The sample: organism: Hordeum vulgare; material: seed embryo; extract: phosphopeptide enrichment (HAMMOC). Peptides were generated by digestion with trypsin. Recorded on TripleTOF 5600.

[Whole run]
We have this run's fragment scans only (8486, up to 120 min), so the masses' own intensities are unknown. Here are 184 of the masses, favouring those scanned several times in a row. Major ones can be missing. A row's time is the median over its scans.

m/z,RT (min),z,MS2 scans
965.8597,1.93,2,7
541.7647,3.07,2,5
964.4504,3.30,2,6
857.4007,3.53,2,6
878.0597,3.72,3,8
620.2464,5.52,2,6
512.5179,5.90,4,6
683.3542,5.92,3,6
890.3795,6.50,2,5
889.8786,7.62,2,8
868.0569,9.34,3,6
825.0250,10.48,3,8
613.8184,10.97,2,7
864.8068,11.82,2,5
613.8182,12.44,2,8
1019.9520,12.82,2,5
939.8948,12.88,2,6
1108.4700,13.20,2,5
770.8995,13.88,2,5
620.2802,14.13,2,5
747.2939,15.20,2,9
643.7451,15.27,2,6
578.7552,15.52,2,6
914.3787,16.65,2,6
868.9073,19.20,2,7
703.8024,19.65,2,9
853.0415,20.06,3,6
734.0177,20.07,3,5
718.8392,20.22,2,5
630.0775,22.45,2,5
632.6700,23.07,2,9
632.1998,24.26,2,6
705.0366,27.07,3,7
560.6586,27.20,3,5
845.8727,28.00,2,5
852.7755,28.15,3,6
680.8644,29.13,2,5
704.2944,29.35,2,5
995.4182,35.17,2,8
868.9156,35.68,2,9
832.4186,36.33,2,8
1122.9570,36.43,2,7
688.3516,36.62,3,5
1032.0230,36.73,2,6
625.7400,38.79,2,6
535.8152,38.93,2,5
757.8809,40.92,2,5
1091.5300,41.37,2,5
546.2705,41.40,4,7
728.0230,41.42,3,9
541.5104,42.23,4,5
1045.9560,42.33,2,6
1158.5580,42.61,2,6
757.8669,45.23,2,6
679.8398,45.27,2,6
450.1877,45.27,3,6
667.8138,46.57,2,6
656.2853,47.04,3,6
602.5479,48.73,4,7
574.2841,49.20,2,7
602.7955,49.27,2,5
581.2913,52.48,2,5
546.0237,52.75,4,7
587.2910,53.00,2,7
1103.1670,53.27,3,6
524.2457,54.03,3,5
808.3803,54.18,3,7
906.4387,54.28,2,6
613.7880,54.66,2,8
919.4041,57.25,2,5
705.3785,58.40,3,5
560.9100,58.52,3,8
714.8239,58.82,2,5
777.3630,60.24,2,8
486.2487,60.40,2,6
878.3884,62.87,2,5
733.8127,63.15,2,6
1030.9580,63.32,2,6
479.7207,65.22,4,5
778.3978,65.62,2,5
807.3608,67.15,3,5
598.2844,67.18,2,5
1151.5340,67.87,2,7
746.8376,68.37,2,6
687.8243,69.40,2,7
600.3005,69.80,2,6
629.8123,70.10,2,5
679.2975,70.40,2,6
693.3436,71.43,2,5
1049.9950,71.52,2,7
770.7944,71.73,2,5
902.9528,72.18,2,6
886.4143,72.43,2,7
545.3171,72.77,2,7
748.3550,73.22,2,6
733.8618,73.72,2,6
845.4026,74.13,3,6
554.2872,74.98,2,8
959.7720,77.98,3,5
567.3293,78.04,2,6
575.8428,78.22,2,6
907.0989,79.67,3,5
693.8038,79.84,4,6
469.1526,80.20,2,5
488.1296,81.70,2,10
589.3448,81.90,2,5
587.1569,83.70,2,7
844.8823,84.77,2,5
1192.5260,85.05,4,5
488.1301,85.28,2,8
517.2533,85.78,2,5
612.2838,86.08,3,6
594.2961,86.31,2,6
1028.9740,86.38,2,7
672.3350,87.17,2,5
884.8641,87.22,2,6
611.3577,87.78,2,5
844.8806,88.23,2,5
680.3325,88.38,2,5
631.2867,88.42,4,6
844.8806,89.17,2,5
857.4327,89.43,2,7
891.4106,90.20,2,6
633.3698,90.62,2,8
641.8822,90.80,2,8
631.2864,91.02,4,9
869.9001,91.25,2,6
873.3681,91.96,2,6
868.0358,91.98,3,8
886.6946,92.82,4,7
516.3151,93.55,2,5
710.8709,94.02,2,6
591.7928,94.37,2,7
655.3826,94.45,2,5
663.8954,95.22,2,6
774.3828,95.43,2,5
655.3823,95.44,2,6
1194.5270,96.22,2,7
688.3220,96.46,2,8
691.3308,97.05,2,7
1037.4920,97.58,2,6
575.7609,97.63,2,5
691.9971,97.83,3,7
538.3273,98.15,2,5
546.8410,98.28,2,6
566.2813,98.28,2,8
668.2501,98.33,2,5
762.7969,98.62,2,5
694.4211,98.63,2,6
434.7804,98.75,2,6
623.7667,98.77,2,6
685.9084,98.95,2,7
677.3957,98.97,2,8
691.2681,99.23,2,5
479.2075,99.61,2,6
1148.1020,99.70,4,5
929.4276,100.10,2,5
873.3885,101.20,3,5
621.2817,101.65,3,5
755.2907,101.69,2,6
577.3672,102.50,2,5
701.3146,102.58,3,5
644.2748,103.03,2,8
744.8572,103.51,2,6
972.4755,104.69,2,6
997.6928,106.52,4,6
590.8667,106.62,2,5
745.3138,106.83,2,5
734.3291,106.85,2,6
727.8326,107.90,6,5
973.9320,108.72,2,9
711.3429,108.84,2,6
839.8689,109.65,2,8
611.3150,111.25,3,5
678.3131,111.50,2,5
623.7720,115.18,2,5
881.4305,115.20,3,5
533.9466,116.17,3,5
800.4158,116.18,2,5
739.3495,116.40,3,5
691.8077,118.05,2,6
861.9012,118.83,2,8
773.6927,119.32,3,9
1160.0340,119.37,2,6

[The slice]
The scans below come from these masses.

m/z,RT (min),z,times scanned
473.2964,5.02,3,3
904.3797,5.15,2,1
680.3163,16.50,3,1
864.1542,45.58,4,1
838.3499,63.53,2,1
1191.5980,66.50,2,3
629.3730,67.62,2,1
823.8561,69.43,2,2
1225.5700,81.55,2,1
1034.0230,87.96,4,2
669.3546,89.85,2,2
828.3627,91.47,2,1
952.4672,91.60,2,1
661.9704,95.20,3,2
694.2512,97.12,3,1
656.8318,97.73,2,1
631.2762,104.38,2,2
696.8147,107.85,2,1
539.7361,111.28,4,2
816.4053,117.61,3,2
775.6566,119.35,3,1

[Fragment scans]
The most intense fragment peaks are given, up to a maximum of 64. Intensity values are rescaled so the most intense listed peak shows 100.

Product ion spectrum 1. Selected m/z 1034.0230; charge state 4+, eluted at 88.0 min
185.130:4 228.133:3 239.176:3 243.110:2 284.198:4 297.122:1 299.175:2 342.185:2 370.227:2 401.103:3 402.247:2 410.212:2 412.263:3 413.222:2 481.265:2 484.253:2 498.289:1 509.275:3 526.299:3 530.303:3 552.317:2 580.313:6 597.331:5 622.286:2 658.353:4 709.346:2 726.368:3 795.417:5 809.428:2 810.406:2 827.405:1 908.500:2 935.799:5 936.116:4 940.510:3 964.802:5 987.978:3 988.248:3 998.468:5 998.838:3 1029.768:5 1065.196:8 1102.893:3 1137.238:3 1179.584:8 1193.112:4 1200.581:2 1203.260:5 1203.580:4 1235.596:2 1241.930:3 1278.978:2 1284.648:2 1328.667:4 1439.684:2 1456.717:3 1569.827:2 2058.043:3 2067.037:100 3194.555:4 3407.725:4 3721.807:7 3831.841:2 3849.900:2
Peak annotations: 402.247 y3 +QVR, 530.303 y4 +Q, 658.353 y5 +Q, 795.417 y6 +H, 908.500 y7 +L, 1328.667 y10 +QYE, 1456.717 y11 +Q, 1569.827 y12 +L, 1193.112 y21++, 935.799 y24+++ +PRS[Phospho], 964.802 y25+++ +S, 998.468 y26+++ +T, 1065.196 y28+++ +SL, 1102.893 y29+++ +L, 3407.725 y30 +T, 1179.584 y31+++ +E, 1203.260 y32+++ +A, 3721.807 y33 +N, 3849.900 y34 +Q, 185.130 b2 +IA, 284.198 b3 +V, 412.263 b4 +Q, 526.299 b5 +N, 597.331 b6 +A, 726.368 b7 +E, 940.510 b9 +TL, 1439.684 y11-NH3, 3831.841 y34-H2O, 509.275 b5-NH3, 580.313 b6-NH3, 709.346 b7-NH3, 809.428 b8-H2O, 810.406 b8-NH3, 1029.768 parent-NH3++++, 2067.037 parent++, 228.133 int. VQ, 243.110 int. QN, 484.253 int. QQQV
Proposed peptide: IAVQNAETLSLTSPRS[Phospho]PTGSTTSALLQQYELHQQQVR, 40% or IAVQNAETLSLTS[Phospho]PRSPTGSTTSALLQQYELHQQQVR, 35% or IAVQNAETLS[Phospho]LTSPRSPTGSTTSALLQQYELHQQQVR, 10% or IAVQNAETLSLT[Phospho]SPRSPTGSTTSALLQQYELHQQQVR, 5%

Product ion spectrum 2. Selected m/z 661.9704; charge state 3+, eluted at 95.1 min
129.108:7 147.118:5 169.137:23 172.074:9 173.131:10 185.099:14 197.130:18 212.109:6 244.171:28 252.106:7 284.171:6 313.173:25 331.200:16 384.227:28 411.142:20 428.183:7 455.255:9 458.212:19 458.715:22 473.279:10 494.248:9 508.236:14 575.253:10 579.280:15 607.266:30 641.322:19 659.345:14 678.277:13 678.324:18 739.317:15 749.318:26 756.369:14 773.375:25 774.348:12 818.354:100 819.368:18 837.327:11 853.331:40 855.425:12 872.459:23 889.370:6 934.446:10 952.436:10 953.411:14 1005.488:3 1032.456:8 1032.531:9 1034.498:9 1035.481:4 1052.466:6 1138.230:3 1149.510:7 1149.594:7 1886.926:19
Peak annotations: 244.171 y2 +PK, 331.200 y3 +S, 473.279 y5 +AA, 659.345 y7 +GE, 773.375 y8 +N, 872.459 y9 +V, 411.142 b3 +SRS[Phospho], 607.266 b5 +PV, 384.227 y4-H2O, 641.322 y7-H2O, 756.369 y8-NH3, 855.425 y9-NH3, 818.354 b8-H3PO4, 458.212 b9-H3PO4++, 458.715 b9-H3PO4++ 13C
Proposed peptide: SRS[Phospho]PVAAS[Phospho]PVVNGEAASPK, 70% or S[Phospho]RSPVAAS[Phospho]PVVNGEAASPK, 25%

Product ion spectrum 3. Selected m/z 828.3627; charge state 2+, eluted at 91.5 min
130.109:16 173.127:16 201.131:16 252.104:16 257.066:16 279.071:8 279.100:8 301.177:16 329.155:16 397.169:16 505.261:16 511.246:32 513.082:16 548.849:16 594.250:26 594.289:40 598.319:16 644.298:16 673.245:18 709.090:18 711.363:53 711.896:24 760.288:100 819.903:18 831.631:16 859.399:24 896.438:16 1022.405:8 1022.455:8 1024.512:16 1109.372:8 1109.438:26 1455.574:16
Peak annotations: 673.245 y6, 760.288 y7 +S, 1022.405 y9 +YV, 1109.438 y10 +S, 1455.574 y14, 896.438 b9, 173.127 a2
Proposed peptide: SIASSTSYVSNSSS[Phospho]AK, 35% or SIASSTSYVSNSS[Phospho]SAK, 25% or SIASSTSYVSNS[Phospho]SSAK, 20% or SIASSTSY[Phospho]VSNSSSAK, 5%

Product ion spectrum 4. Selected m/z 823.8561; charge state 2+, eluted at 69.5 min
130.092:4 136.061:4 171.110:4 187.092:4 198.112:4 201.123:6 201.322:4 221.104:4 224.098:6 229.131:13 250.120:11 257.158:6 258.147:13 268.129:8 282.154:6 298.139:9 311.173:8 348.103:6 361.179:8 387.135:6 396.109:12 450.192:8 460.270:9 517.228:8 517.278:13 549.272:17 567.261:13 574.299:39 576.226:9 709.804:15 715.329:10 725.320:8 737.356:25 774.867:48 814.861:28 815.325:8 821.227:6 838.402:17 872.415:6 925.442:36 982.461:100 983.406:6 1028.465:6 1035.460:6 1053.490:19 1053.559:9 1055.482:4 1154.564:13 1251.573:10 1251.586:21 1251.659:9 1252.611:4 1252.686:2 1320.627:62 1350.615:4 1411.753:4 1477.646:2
Peak annotations: 517.278 y5, 574.299 y6 +G, 737.356 y7 +Y, 838.402 y8 +T, 925.442 y9 +S, 982.461 y10 +G, 1053.490 y11 +A, 1154.564 y12 +T, 1251.586 y13 +P, 709.804 y14++ +S[Phospho], 396.109 b3 +VES[Phospho], 258.147 y2-NH3, 1320.627 y14-H3PO4, 725.320 y15-H3PO4++, 298.139 b3-H3PO4, 201.123 a2, 774.867 parent-H3PO4++, 814.861 parent-H2O++
Proposed peptide: VES[Phospho]PTAGSTYGGGQQK, 99%

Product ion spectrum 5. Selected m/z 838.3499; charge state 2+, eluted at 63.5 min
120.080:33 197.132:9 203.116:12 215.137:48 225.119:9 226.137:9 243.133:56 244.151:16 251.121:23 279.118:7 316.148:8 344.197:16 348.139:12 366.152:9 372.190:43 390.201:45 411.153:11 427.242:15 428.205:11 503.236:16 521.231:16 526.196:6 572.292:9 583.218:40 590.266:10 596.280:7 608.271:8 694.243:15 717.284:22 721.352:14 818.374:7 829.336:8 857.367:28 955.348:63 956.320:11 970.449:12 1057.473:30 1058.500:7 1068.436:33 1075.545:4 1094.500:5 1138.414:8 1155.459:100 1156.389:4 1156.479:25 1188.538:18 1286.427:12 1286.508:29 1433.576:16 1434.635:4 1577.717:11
Peak annotations: 526.196 y4, 583.218 y5 +G, 955.348 y8 +DEQ, 1068.436 y9 +L, 1155.459 y10 +S, 1286.508 y11 +M, 1433.576 y12 +F, 717.284 y12++, 243.133 b2 +EL, 390.201 b3 +F, 608.271 b5 +MS, 721.352 b6 +L, 694.243 y6-NH3, 857.367 y8-H3PO4, 970.449 y9-H3PO4, 1057.473 y10-H3PO4, 1138.414 y10-NH3, 1188.538 y11-H3PO4, 225.119 b2-H2O, 372.190 b3-H2O, 503.236 b4-H2O, 590.266 b5-H2O, 818.374 b7-H2O, 215.137 a2, 829.336 parent-H2O++, 251.121 int. FM-CO, 279.118 int. FM, 348.139 int. FMS-H2O, 366.152 int. FMS, 120.080 immonium F
Proposed peptide: ELFMSLDEQGDS[Phospho]PK, 99%

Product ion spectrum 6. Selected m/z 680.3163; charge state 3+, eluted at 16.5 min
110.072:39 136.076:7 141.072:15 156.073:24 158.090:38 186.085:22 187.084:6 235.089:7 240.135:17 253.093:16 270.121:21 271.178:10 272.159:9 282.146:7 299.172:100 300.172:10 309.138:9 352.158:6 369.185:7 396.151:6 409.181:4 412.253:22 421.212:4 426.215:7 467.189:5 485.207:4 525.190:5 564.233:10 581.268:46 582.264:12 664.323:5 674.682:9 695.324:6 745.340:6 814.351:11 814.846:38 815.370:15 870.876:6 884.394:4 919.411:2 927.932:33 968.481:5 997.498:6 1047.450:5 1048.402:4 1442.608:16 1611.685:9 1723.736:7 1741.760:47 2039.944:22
Peak annotations: 270.121 y2 +NH, 369.185 y3 +V, 581.268 y5 +PD, 814.351 y14++, 870.876 y15++ +I, 186.085 b2 +NA, 299.172 b3 +I, 412.253 b4 +I, 253.093 y2-NH3, 352.158 y3-NH3, 467.189 y4-NH3, 564.233 y5-NH3, 1723.736 y15-NH3, 282.146 b3-NH3, 158.090 a2, 271.178 a3, 300.172 int. IW, 110.072 immonium H, 136.076 immonium Y
Proposed peptide: NAIIWGNHSSSQYPDVNH, 90%

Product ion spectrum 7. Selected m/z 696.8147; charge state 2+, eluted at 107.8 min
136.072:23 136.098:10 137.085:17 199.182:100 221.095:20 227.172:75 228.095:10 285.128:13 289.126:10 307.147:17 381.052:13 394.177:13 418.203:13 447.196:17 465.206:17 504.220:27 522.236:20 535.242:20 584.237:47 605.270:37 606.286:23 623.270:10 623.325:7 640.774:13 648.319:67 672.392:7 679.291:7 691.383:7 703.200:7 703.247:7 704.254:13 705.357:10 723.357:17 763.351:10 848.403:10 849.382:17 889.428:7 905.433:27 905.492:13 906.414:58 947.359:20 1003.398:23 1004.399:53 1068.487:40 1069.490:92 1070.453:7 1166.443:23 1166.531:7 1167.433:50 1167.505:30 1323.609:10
Peak annotations: 307.147 y2 +C[Carbamidomethyl]K, 394.177 y3 +S, 465.206 y4 +A, 522.236 y5 +G, 703.247 y6 +T[Phospho], 1003.398 y10, 1166.443 y11 +Y, 227.172 b2 +II, 447.196 y4-H2O, 504.220 y5-H2O, 605.270 y6-H3PO4, 848.403 y9-H3PO4, 1068.487 b11-H2O, 199.182 a2
Proposed peptide: IIYGGSVT[Phospho]GASC[Carbamidomethyl]K, 70% or IIYGGSVTGAS[Phospho]C[Carbamidomethyl]K, 25% or IIYGGS[Phospho]VTGASC[Carbamidomethyl]K, 5%

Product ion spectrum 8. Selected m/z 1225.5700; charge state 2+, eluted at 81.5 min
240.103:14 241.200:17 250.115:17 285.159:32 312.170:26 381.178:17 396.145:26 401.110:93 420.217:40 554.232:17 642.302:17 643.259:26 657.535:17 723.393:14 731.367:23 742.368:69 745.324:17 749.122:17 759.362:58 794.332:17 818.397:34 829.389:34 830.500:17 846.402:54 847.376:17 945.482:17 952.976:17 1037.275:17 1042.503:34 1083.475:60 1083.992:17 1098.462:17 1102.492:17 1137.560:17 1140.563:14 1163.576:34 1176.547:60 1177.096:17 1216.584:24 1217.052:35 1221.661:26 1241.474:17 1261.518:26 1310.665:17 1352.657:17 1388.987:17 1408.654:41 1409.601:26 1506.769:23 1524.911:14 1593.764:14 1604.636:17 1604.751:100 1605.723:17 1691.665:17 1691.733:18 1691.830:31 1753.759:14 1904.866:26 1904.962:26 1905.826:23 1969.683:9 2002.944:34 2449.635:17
Peak annotations: 1098.462 y9, 1604.751 y13, 1905.826 y16 +DVS, 2002.944 y17 +P, 1083.475 y18++ +Y, 285.159 b3 +AVN, 759.362 b7, 846.402 b8 +S, 1042.503 b10 +PV, 1352.657 b12 +FY, 1163.576 y10-H3PO4, 1506.769 y13-H3PO4, 1593.764 y14-H3PO4, 1904.962 y17-H3PO4, 952.976 y17-H3PO4++, 829.389 b8-NH3, 731.367 a7, 1216.584 parent-H2O++, 1217.052 parent-NH3++
Proposed peptide: AVNYPDVSPVFYSLQQENAT[Phospho]K, 55% or AVNYPDVSPVFYS[Phospho]LQQENATK, 35%

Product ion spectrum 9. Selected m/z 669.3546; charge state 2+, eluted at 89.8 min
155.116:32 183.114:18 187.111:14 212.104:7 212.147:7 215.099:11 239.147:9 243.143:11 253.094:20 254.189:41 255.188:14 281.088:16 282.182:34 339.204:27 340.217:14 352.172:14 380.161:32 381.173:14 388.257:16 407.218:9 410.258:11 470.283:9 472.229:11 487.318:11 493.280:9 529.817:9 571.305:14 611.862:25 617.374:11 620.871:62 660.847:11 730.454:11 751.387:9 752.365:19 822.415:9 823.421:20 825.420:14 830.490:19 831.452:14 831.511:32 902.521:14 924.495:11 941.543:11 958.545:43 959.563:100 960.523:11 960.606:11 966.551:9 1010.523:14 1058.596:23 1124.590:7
Peak annotations: 388.257 y3 +IQK, 487.318 y4 +V, 830.490 y7 +TLE, 958.545 y9 +GA, 281.088 b2 +S[Phospho]I, 380.161 b3 +V, 941.543 y9-NH3, 183.114 b2-H3PO4, 282.182 b3-H3PO4, 339.204 b4-H3PO4, 253.094 a2, 660.847 parent-NH3++
Proposed peptide: S[Phospho]IVGATLEVIQK, 98%

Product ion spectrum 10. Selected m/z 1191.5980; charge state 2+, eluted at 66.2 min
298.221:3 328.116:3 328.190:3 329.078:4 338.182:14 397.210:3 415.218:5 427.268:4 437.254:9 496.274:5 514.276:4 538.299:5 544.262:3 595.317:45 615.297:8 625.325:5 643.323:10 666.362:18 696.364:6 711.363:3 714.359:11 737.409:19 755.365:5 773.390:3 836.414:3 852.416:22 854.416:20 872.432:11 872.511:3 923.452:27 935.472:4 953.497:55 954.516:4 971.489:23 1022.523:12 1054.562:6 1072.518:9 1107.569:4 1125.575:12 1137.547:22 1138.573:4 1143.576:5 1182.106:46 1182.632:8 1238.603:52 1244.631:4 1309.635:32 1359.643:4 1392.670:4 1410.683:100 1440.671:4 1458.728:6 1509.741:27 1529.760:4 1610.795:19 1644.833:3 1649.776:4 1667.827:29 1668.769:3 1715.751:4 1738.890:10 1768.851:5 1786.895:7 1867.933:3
Peak annotations: 338.182 y2 +YR, 615.297 y4 +NY, 714.359 y5 +V, 1125.575 y9, 1410.683 y12 +DLG, 1509.741 y13 +V, 1458.728 b13, 1107.569 y9-H2O, 1392.670 y12-H2O, 1440.671 b13-H2O, 737.409 b14-H3PO4++, 328.190 int. VDL
Proposed peptide: LS[Phospho]KVFAFVDLGNSIPVNYYR, 65%

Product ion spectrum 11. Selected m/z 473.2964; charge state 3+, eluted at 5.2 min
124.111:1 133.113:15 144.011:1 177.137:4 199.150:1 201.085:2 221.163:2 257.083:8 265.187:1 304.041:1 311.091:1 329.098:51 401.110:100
Peak annotations: none made
Proposed peptide: unknown

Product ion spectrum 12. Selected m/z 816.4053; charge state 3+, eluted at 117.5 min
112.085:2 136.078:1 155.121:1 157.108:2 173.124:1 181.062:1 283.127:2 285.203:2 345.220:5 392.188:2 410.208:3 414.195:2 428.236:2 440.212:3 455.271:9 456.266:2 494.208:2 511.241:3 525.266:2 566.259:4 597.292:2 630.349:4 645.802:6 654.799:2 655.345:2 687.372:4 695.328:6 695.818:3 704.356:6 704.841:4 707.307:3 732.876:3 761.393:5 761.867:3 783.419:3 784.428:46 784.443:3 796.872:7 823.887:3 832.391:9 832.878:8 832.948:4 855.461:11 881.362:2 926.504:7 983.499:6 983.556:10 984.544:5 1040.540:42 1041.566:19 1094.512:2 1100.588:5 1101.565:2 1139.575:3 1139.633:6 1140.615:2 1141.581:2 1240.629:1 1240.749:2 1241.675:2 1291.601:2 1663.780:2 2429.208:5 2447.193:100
Peak annotations: 345.220 y3 +AVR, 630.349 y6 +GLD, 687.372 y7 +G, 784.428 y8 +P, 855.461 y9 +A, 428.236 y9++, 926.504 y10 +A, 1040.540 y12 +GG, 1139.633 y13 +V, 285.203 b2 +RK, 654.799 b13++, 796.872 b17++, 1663.780 b18 +A, 832.391 b18++, 157.108 y1-H2O, 455.271 b4-H3PO4, 783.419 b8-H3PO4, 645.802 b13-H2O++, 655.345 b14-H3PO4++, 695.328 b14-H2O++, 695.818 b14-NH3++, 823.887 b18-NH3++, 2447.193 parent, 440.212 int. PGGLD, 112.085 immonium R-NH3
Proposed peptide: RKTS[Phospho]PGSSPASATVGGAAPGGLDAVR, 25% or RKTSPGSSPAS[Phospho]ATVGGAAPGGLDAVR, 25% or RKTSPGSS[Phospho]PASATVGGAAPGGLDAVR, 15% or RKTSPGSSPASAT[Phospho]VGGAAPGGLDAVR, 10%

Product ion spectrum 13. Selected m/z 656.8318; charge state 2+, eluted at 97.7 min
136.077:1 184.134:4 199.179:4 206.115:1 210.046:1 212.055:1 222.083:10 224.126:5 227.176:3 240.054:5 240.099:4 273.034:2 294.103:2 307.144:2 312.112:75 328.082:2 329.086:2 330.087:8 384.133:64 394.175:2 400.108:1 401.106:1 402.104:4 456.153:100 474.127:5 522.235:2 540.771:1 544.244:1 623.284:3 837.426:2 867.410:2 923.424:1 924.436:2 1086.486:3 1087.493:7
Peak annotations: 307.144 y2 +C[Carbamidomethyl]K, 394.175 y3 +S, 522.235 y5 +GA, 623.284 y6 +T, 923.424 y10, 1086.486 y11 +Y, 227.176 b2 +II, 199.179 a2, 136.077 immonium Y
Proposed peptide: IIYGGSVTGASC[Carbamidomethyl]K, 90%

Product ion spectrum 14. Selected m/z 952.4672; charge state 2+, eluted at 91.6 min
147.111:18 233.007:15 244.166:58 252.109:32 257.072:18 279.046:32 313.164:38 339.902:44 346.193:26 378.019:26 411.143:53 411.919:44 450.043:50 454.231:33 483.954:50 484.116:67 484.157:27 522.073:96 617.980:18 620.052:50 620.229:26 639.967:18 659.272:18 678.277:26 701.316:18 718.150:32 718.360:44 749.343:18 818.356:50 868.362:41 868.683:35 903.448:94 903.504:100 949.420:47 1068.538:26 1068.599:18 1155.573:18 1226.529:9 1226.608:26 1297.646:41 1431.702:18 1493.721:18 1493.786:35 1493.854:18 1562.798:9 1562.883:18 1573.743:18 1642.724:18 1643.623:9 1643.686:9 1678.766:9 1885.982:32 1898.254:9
Peak annotations: 147.111 y1 +K, 244.166 y2 +P, 1493.786 y16, 411.143 b3 +S[Phospho]RS, 749.343 b7, 1573.743 b16, 313.164 b3-H3PO4, 818.356 b8-H2O, 1562.798 b17-H3PO4
Proposed peptide: S[Phospho]RSPVAASPVVNGEAASPK, 85% or SRS[Phospho]PVAASPVVNGEAASPK, 5%

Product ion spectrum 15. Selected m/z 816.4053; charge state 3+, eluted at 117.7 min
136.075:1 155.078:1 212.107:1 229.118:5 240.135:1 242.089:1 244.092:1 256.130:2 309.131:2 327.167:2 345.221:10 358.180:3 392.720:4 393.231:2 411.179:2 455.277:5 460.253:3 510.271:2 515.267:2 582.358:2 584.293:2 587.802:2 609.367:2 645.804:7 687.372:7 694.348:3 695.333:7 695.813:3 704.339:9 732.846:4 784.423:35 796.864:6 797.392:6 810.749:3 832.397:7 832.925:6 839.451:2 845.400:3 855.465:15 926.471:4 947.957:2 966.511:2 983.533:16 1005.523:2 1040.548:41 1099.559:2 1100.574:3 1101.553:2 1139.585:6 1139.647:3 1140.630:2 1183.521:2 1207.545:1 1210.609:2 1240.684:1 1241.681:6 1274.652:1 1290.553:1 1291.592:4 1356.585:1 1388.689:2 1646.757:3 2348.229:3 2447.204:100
Peak annotations: 345.221 y3 +AVR, 460.253 y4 +D, 687.372 y7 +GGL, 784.423 y8 +P, 392.720 y8++, 855.465 y9 +A, 983.533 y11 +GA, 1040.548 y12 +G, 1240.684 y14 +TV, 1207.545 b12, 704.339 b14++ +TV, 732.846 b15++ +G, 796.864 b17++ +GA, 832.397 b18++ +A, 966.511 y11-NH3, 455.277 b4-H3PO4, 1210.609 b13-H3PO4, 1291.592 b13-NH3, 645.804 b13-H2O++, 695.333 b14-H2O++, 695.813 b14-NH3++, 1646.757 b18-NH3, 2447.204 parent, 229.118 int. LD, 240.135 int. AAP, 256.130 int. SPA, 327.167 int. PASA
Proposed peptide: RKTS[Phospho]PGSSPASATVGGAAPGGLDAVR, 40% or RKTSPGSS[Phospho]PASATVGGAAPGGLDAVR, 25% or RKTSPGS[Phospho]SPASATVGGAAPGGLDAVR, 10% or RKT[Phospho]SPGSSPASATVGGAAPGGLDAVR, 5%

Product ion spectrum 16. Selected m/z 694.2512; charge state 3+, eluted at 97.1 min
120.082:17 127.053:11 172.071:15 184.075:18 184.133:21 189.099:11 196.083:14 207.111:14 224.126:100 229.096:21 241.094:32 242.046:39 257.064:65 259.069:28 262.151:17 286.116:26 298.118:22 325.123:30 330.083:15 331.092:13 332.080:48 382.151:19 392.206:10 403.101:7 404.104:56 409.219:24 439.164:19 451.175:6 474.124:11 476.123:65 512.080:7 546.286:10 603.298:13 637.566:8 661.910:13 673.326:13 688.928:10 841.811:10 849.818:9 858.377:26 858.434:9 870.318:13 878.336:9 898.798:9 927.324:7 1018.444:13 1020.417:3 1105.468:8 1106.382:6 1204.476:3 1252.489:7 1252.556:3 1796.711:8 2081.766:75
Peak annotations: 262.151 y2 +SR, 409.219 y3 +F, 546.286 y4 +H, 603.298 y5 +G, 172.071 b3 +GGG, 229.096 b4 +G, 286.116 b5 +G, 878.336 b12, 858.377 y8-H3PO4, 1105.468 y10-H3PO4, 325.123 b6-H2O, 382.151 b7-H2O, 439.164 b8-H2O, 120.082 immonium F
Proposed peptide: GGGGGGGGGGC[Carbamidomethyl]FSC[Carbamidomethyl]GES[Phospho]GHFSR, 80% or GGGGGGGGGGC[Carbamidomethyl]FS[Phospho]C[Carbamidomethyl]GESGHFSR, 5%

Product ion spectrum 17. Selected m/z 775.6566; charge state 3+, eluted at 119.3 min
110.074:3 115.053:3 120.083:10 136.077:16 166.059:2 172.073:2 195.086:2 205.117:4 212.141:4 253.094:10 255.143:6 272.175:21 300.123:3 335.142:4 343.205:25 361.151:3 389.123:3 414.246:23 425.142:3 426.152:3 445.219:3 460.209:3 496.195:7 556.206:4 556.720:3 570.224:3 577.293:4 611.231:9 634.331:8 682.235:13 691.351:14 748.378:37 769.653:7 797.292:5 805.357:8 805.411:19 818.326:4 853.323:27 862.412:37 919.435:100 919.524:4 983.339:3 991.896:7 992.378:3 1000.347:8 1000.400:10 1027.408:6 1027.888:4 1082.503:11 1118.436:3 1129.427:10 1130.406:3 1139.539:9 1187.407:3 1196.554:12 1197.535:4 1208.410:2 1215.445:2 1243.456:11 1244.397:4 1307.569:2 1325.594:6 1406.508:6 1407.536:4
Peak annotations: 272.175 y2 +PR, 343.205 y3 +A, 414.246 y4 +A, 634.331 y6 +GY, 691.351 y7 +G, 748.378 y8 +G, 805.411 y9 +G, 862.412 y10 +G, 919.435 y11 +G, 1082.503 y12 +Y, 1139.539 y13 +G, 1196.554 y14 +G, 1325.594 y15 +E, 253.094 b2 +DH, 425.142 b4 +GD, 682.235 b7 +ADA, 853.323 b9 +NG, 1129.427 b11 +FE, 1243.456 b13 +GG, 1406.508 b14 +Y, 991.896 b22++, 1027.408 b23++ +A, 255.143 y2-NH3, 1307.569 y15-H2O, 983.339 b10-NH3, 556.206 b11-H2O++, 769.653 parent-H2O+++, 172.073 int. NG, 110.074 immonium H, 120.083 immonium F, 136.077 immonium Y
Proposed peptide: DHGDADANGFEGGYGGGGGGYAAPR, 99%

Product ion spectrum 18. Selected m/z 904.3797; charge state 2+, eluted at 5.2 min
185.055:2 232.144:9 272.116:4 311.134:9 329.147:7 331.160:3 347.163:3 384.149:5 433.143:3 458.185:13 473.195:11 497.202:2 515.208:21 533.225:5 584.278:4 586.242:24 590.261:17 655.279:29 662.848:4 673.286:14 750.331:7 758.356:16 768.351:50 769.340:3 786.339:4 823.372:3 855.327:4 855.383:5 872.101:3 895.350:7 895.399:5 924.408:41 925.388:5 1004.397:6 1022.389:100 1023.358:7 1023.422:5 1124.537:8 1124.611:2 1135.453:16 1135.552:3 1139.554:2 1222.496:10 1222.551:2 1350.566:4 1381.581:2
Peak annotations: 232.144 y2 +GR, 347.163 y3 +D, 533.225 y5 +GE, 590.261 y6 +G, 758.356 y8 +PA, 1022.389 y10 +PS[Phospho], 1222.496 y12 +SL, 1350.566 y14 +GA, 329.147 b4, 458.185 b5 +E, 515.208 b6 +G, 586.242 b7 +A, 673.286 b8 +S, 924.408 y10-H3PO4, 1004.397 y10-H2O, 1124.537 y12-H3PO4, 311.134 b4-H2O, 497.202 b6-H2O, 655.279 b8-H2O, 768.351 b9-H2O, 855.383 parent-H3PO4++, 433.143 int. PS[Phospho]PA
Proposed peptide: [Acetyl]-AASGEGASLPS[Phospho]PAGGEDGR, 99%

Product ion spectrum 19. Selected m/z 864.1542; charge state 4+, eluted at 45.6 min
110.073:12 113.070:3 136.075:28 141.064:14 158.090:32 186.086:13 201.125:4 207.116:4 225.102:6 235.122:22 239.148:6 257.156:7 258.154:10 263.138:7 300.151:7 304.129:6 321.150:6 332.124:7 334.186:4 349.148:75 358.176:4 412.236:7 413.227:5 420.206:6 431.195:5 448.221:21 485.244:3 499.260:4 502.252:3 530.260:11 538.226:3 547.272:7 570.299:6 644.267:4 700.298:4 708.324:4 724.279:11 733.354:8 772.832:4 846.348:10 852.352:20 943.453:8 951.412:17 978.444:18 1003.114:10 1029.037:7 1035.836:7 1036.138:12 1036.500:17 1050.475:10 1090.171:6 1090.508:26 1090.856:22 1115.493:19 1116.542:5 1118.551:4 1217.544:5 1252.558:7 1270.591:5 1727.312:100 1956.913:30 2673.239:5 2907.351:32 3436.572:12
Peak annotations: 412.236 y3 +HQK, 499.260 y4 +S, 570.299 y5 +A, 733.354 y6 +Y, 978.444 y8 +NM, 1115.493 y9 +H, 1252.558 y10 +H, 708.324 y11++ +Y, 772.832 y12++ +E, 943.453 y15++ +LDI, 1956.913 y16 +A, 2673.239 y23, 2907.351 y25 +PH, 1035.836 y27+++ +VV, 1090.171 y28+++ +Y, 186.086 b2 +NA, 349.148 b3 +Y, 448.221 b4 +V, 1270.591 b12, 358.176 y6-H2O++, 332.124 b3-NH3, 431.195 b4-NH3, 530.260 b5-NH3, 158.090 a2, 321.150 a3, 263.138 int. YV, 334.186 int. VPH, 538.226 int. PHSES, 110.073 immonium H, 136.075 immonium Y
Proposed peptide: NAYVVPHSESADQVALDIEYHHNMYASHQK, 99%

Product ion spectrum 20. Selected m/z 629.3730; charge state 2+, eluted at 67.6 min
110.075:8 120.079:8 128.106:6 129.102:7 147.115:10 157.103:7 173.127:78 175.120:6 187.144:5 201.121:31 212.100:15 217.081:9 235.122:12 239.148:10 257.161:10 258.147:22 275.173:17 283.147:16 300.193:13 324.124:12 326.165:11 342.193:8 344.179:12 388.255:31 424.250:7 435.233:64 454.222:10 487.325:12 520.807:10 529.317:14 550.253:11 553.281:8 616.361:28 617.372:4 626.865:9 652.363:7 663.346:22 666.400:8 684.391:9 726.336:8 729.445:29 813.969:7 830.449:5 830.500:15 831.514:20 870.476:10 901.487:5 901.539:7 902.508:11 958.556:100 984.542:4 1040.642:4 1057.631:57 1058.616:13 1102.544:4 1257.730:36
Against scan 9, the neutral mass is about 79.96 Da lighter. Recurring here: scan 9's y3, y4, y7 and y9. Shifted by that mass: scan 9's b2 to 201.121, b3 to 300.193.
Peak annotations: 147.115 y1 +K, 275.173 y2 +Q, 388.255 y3 +I, 487.325 y4 +V, 616.361 y5 +E, 729.445 y6 +L, 830.500 y7 +T, 901.539 y8 +A, 958.556 y9 +G, 1057.631 y10 +V, 529.317 y10++, 201.121 b2 +SI, 300.193 b3 +V, 129.102 y1-H2O, 257.161 y2-H2O, 258.147 y2-NH3, 520.807 y10-NH3++, 173.127 a2, 344.179 int. TLE
Proposed peptide: SIVGATLEVIQK, 99%

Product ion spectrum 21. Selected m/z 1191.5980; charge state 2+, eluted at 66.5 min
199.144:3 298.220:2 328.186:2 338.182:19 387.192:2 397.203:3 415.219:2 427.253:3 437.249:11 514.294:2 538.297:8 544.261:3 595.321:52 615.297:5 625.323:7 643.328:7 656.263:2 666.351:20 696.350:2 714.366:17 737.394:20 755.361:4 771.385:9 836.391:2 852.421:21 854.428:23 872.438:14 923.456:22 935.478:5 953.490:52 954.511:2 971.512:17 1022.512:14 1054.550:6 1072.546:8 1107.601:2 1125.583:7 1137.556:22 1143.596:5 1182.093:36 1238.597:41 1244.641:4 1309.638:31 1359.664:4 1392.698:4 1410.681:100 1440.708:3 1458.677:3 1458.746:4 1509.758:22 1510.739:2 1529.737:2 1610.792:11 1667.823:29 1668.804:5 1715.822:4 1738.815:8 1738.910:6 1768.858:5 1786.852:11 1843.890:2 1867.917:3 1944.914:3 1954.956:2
Peak annotations: 338.182 y2 +YR, 615.297 y4 +NY, 714.366 y5 +V, 1125.583 y9, 1410.681 y12 +DLG, 1509.758 y13 +V, 1458.677 b13, 1392.698 y12-H2O, 1440.708 b13-H2O, 737.394 b14-H3PO4++, 328.186 int. VDL
Proposed peptide: LS[Phospho]KVFAFVDLGNSIPVNYYR, 65%

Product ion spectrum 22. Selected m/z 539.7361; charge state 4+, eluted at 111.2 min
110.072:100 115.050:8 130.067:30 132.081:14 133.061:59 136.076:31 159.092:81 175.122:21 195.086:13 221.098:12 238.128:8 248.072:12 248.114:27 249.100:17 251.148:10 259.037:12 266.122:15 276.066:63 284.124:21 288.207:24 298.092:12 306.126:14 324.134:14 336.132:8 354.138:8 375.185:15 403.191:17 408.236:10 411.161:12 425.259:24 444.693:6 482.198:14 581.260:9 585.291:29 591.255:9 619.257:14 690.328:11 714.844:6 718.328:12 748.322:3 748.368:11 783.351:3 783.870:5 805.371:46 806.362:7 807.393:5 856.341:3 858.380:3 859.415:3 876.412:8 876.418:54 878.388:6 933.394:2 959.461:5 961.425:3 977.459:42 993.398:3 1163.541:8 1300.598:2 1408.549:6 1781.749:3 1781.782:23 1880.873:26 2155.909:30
Peak annotations: 175.122 y1 +R, 288.207 y2 +L, 425.259 y3 +H, 585.291 y4 +C[Carbamidomethyl], 748.368 y5 +Y, 805.371 y6 +G, 403.191 y6++, 876.412 y7 +A, 977.459 y8 +T, 1163.541 y9 +W, 1300.598 y10 +H, 714.844 y12++ +GA, 783.351 y13++ +H, 1781.782 y15 +SE, 1880.873 y16 +V, 276.066 b2 +N[Deamidated]C[Carbamidomethyl], 856.341 b8, 993.398 b9 +H, 1408.549 b13, 408.236 y3-NH3, 959.461 y8-H2O, 259.037 b2-NH3, 248.072 a2, 2155.909 parent, 195.086 int. HG, 251.148 int. HL, 266.122 int. HGA, 336.132 int. SEH-H2O, 354.138 int. SEH, 411.161 int. SEHG, 110.072 immonium H, 136.076 immonium Y, 159.092 immonium W
Proposed peptide: N[Deamidated]C[Carbamidomethyl]VSEHGAHWTAGYC[Carbamidomethyl]HLR, 99%

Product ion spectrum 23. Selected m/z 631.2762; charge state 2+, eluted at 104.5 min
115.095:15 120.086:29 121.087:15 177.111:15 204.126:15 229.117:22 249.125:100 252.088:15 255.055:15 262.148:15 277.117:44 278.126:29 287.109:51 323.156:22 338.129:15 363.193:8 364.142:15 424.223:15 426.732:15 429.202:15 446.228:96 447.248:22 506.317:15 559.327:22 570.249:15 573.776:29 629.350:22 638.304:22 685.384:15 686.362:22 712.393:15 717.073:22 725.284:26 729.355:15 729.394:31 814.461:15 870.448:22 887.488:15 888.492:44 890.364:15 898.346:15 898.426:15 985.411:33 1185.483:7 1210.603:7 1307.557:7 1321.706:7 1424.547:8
Peak annotations: 262.148 y2 +SR, 446.228 y4 +PS, 559.327 y5 +L, 277.117 b2 +FE, 429.202 y4-NH3, 729.394 y7-H3PO4, 249.125 a2
Proposed peptide: FESAT[Phospho]SLPSSR, 60% or FESATS[Phospho]LPSSR, 30% or FES[Phospho]ATSLPSSR, 5%

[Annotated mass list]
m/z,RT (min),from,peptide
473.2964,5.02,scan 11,"likely an ethoxylated polymer, in a series 44.026 Da apart in neutral mass"
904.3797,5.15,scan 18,[Acetyl]-AASGEGASLPS[Phospho]PAGGEDGR
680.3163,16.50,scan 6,NAIIWGNHSSSQYPDVNH
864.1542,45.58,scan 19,NAYVVPHSESADQVALDIEYHHNMYASHQK
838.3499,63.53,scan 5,ELFMSLDEQGDS[Phospho]PK
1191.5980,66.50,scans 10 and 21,LS[Phospho]KVFAFVDLGNSIPVNYYR (uncertain)
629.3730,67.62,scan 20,SIVGATLEVIQK
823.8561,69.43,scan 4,VES[Phospho]PTAGSTYGGGQQK
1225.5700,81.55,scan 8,AVNYPDVSPVFYSLQQENAT[Phospho]K (site uncertain)
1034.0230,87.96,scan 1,IAVQNAETLSLTSPRS[Phospho]PTGSTTSALLQQYELHQQQVR (site uncertain)
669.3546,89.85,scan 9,S[Phospho]IVGATLEVIQK
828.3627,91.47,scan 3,SIASSTSYVSNSSS[Phospho]AK (site uncertain)
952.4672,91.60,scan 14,S[Phospho]RSPVAASPVVNGEAASPK (site uncertain)
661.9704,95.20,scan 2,SRS[Phospho]PVAAS[Phospho]PVVNGEAASPK (site uncertain)
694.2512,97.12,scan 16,GGGGGGGGGGC[Carbamidomethyl]FSC[Carbamidomethyl]GES[Phospho]GHFSR (site uncertain)
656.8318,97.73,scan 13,IIYGGSVTGASC[Carbamidomethyl]K
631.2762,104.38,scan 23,FESAT[Phospho]SLPSSR (site uncertain)
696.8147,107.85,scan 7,IIYGGSVT[Phospho]GASC[Carbamidomethyl]K (site uncertain)
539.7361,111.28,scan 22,N[Deamidated]C[Carbamidomethyl]VSEHGAHWTAGYC[Carbamidomethyl]HLR
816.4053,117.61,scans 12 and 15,RKTS[Phospho]PGSSPASATVGGAAPGGLDAVR (site uncertain)
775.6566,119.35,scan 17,DHGDADANGFEGGYGGGGGGYAAPR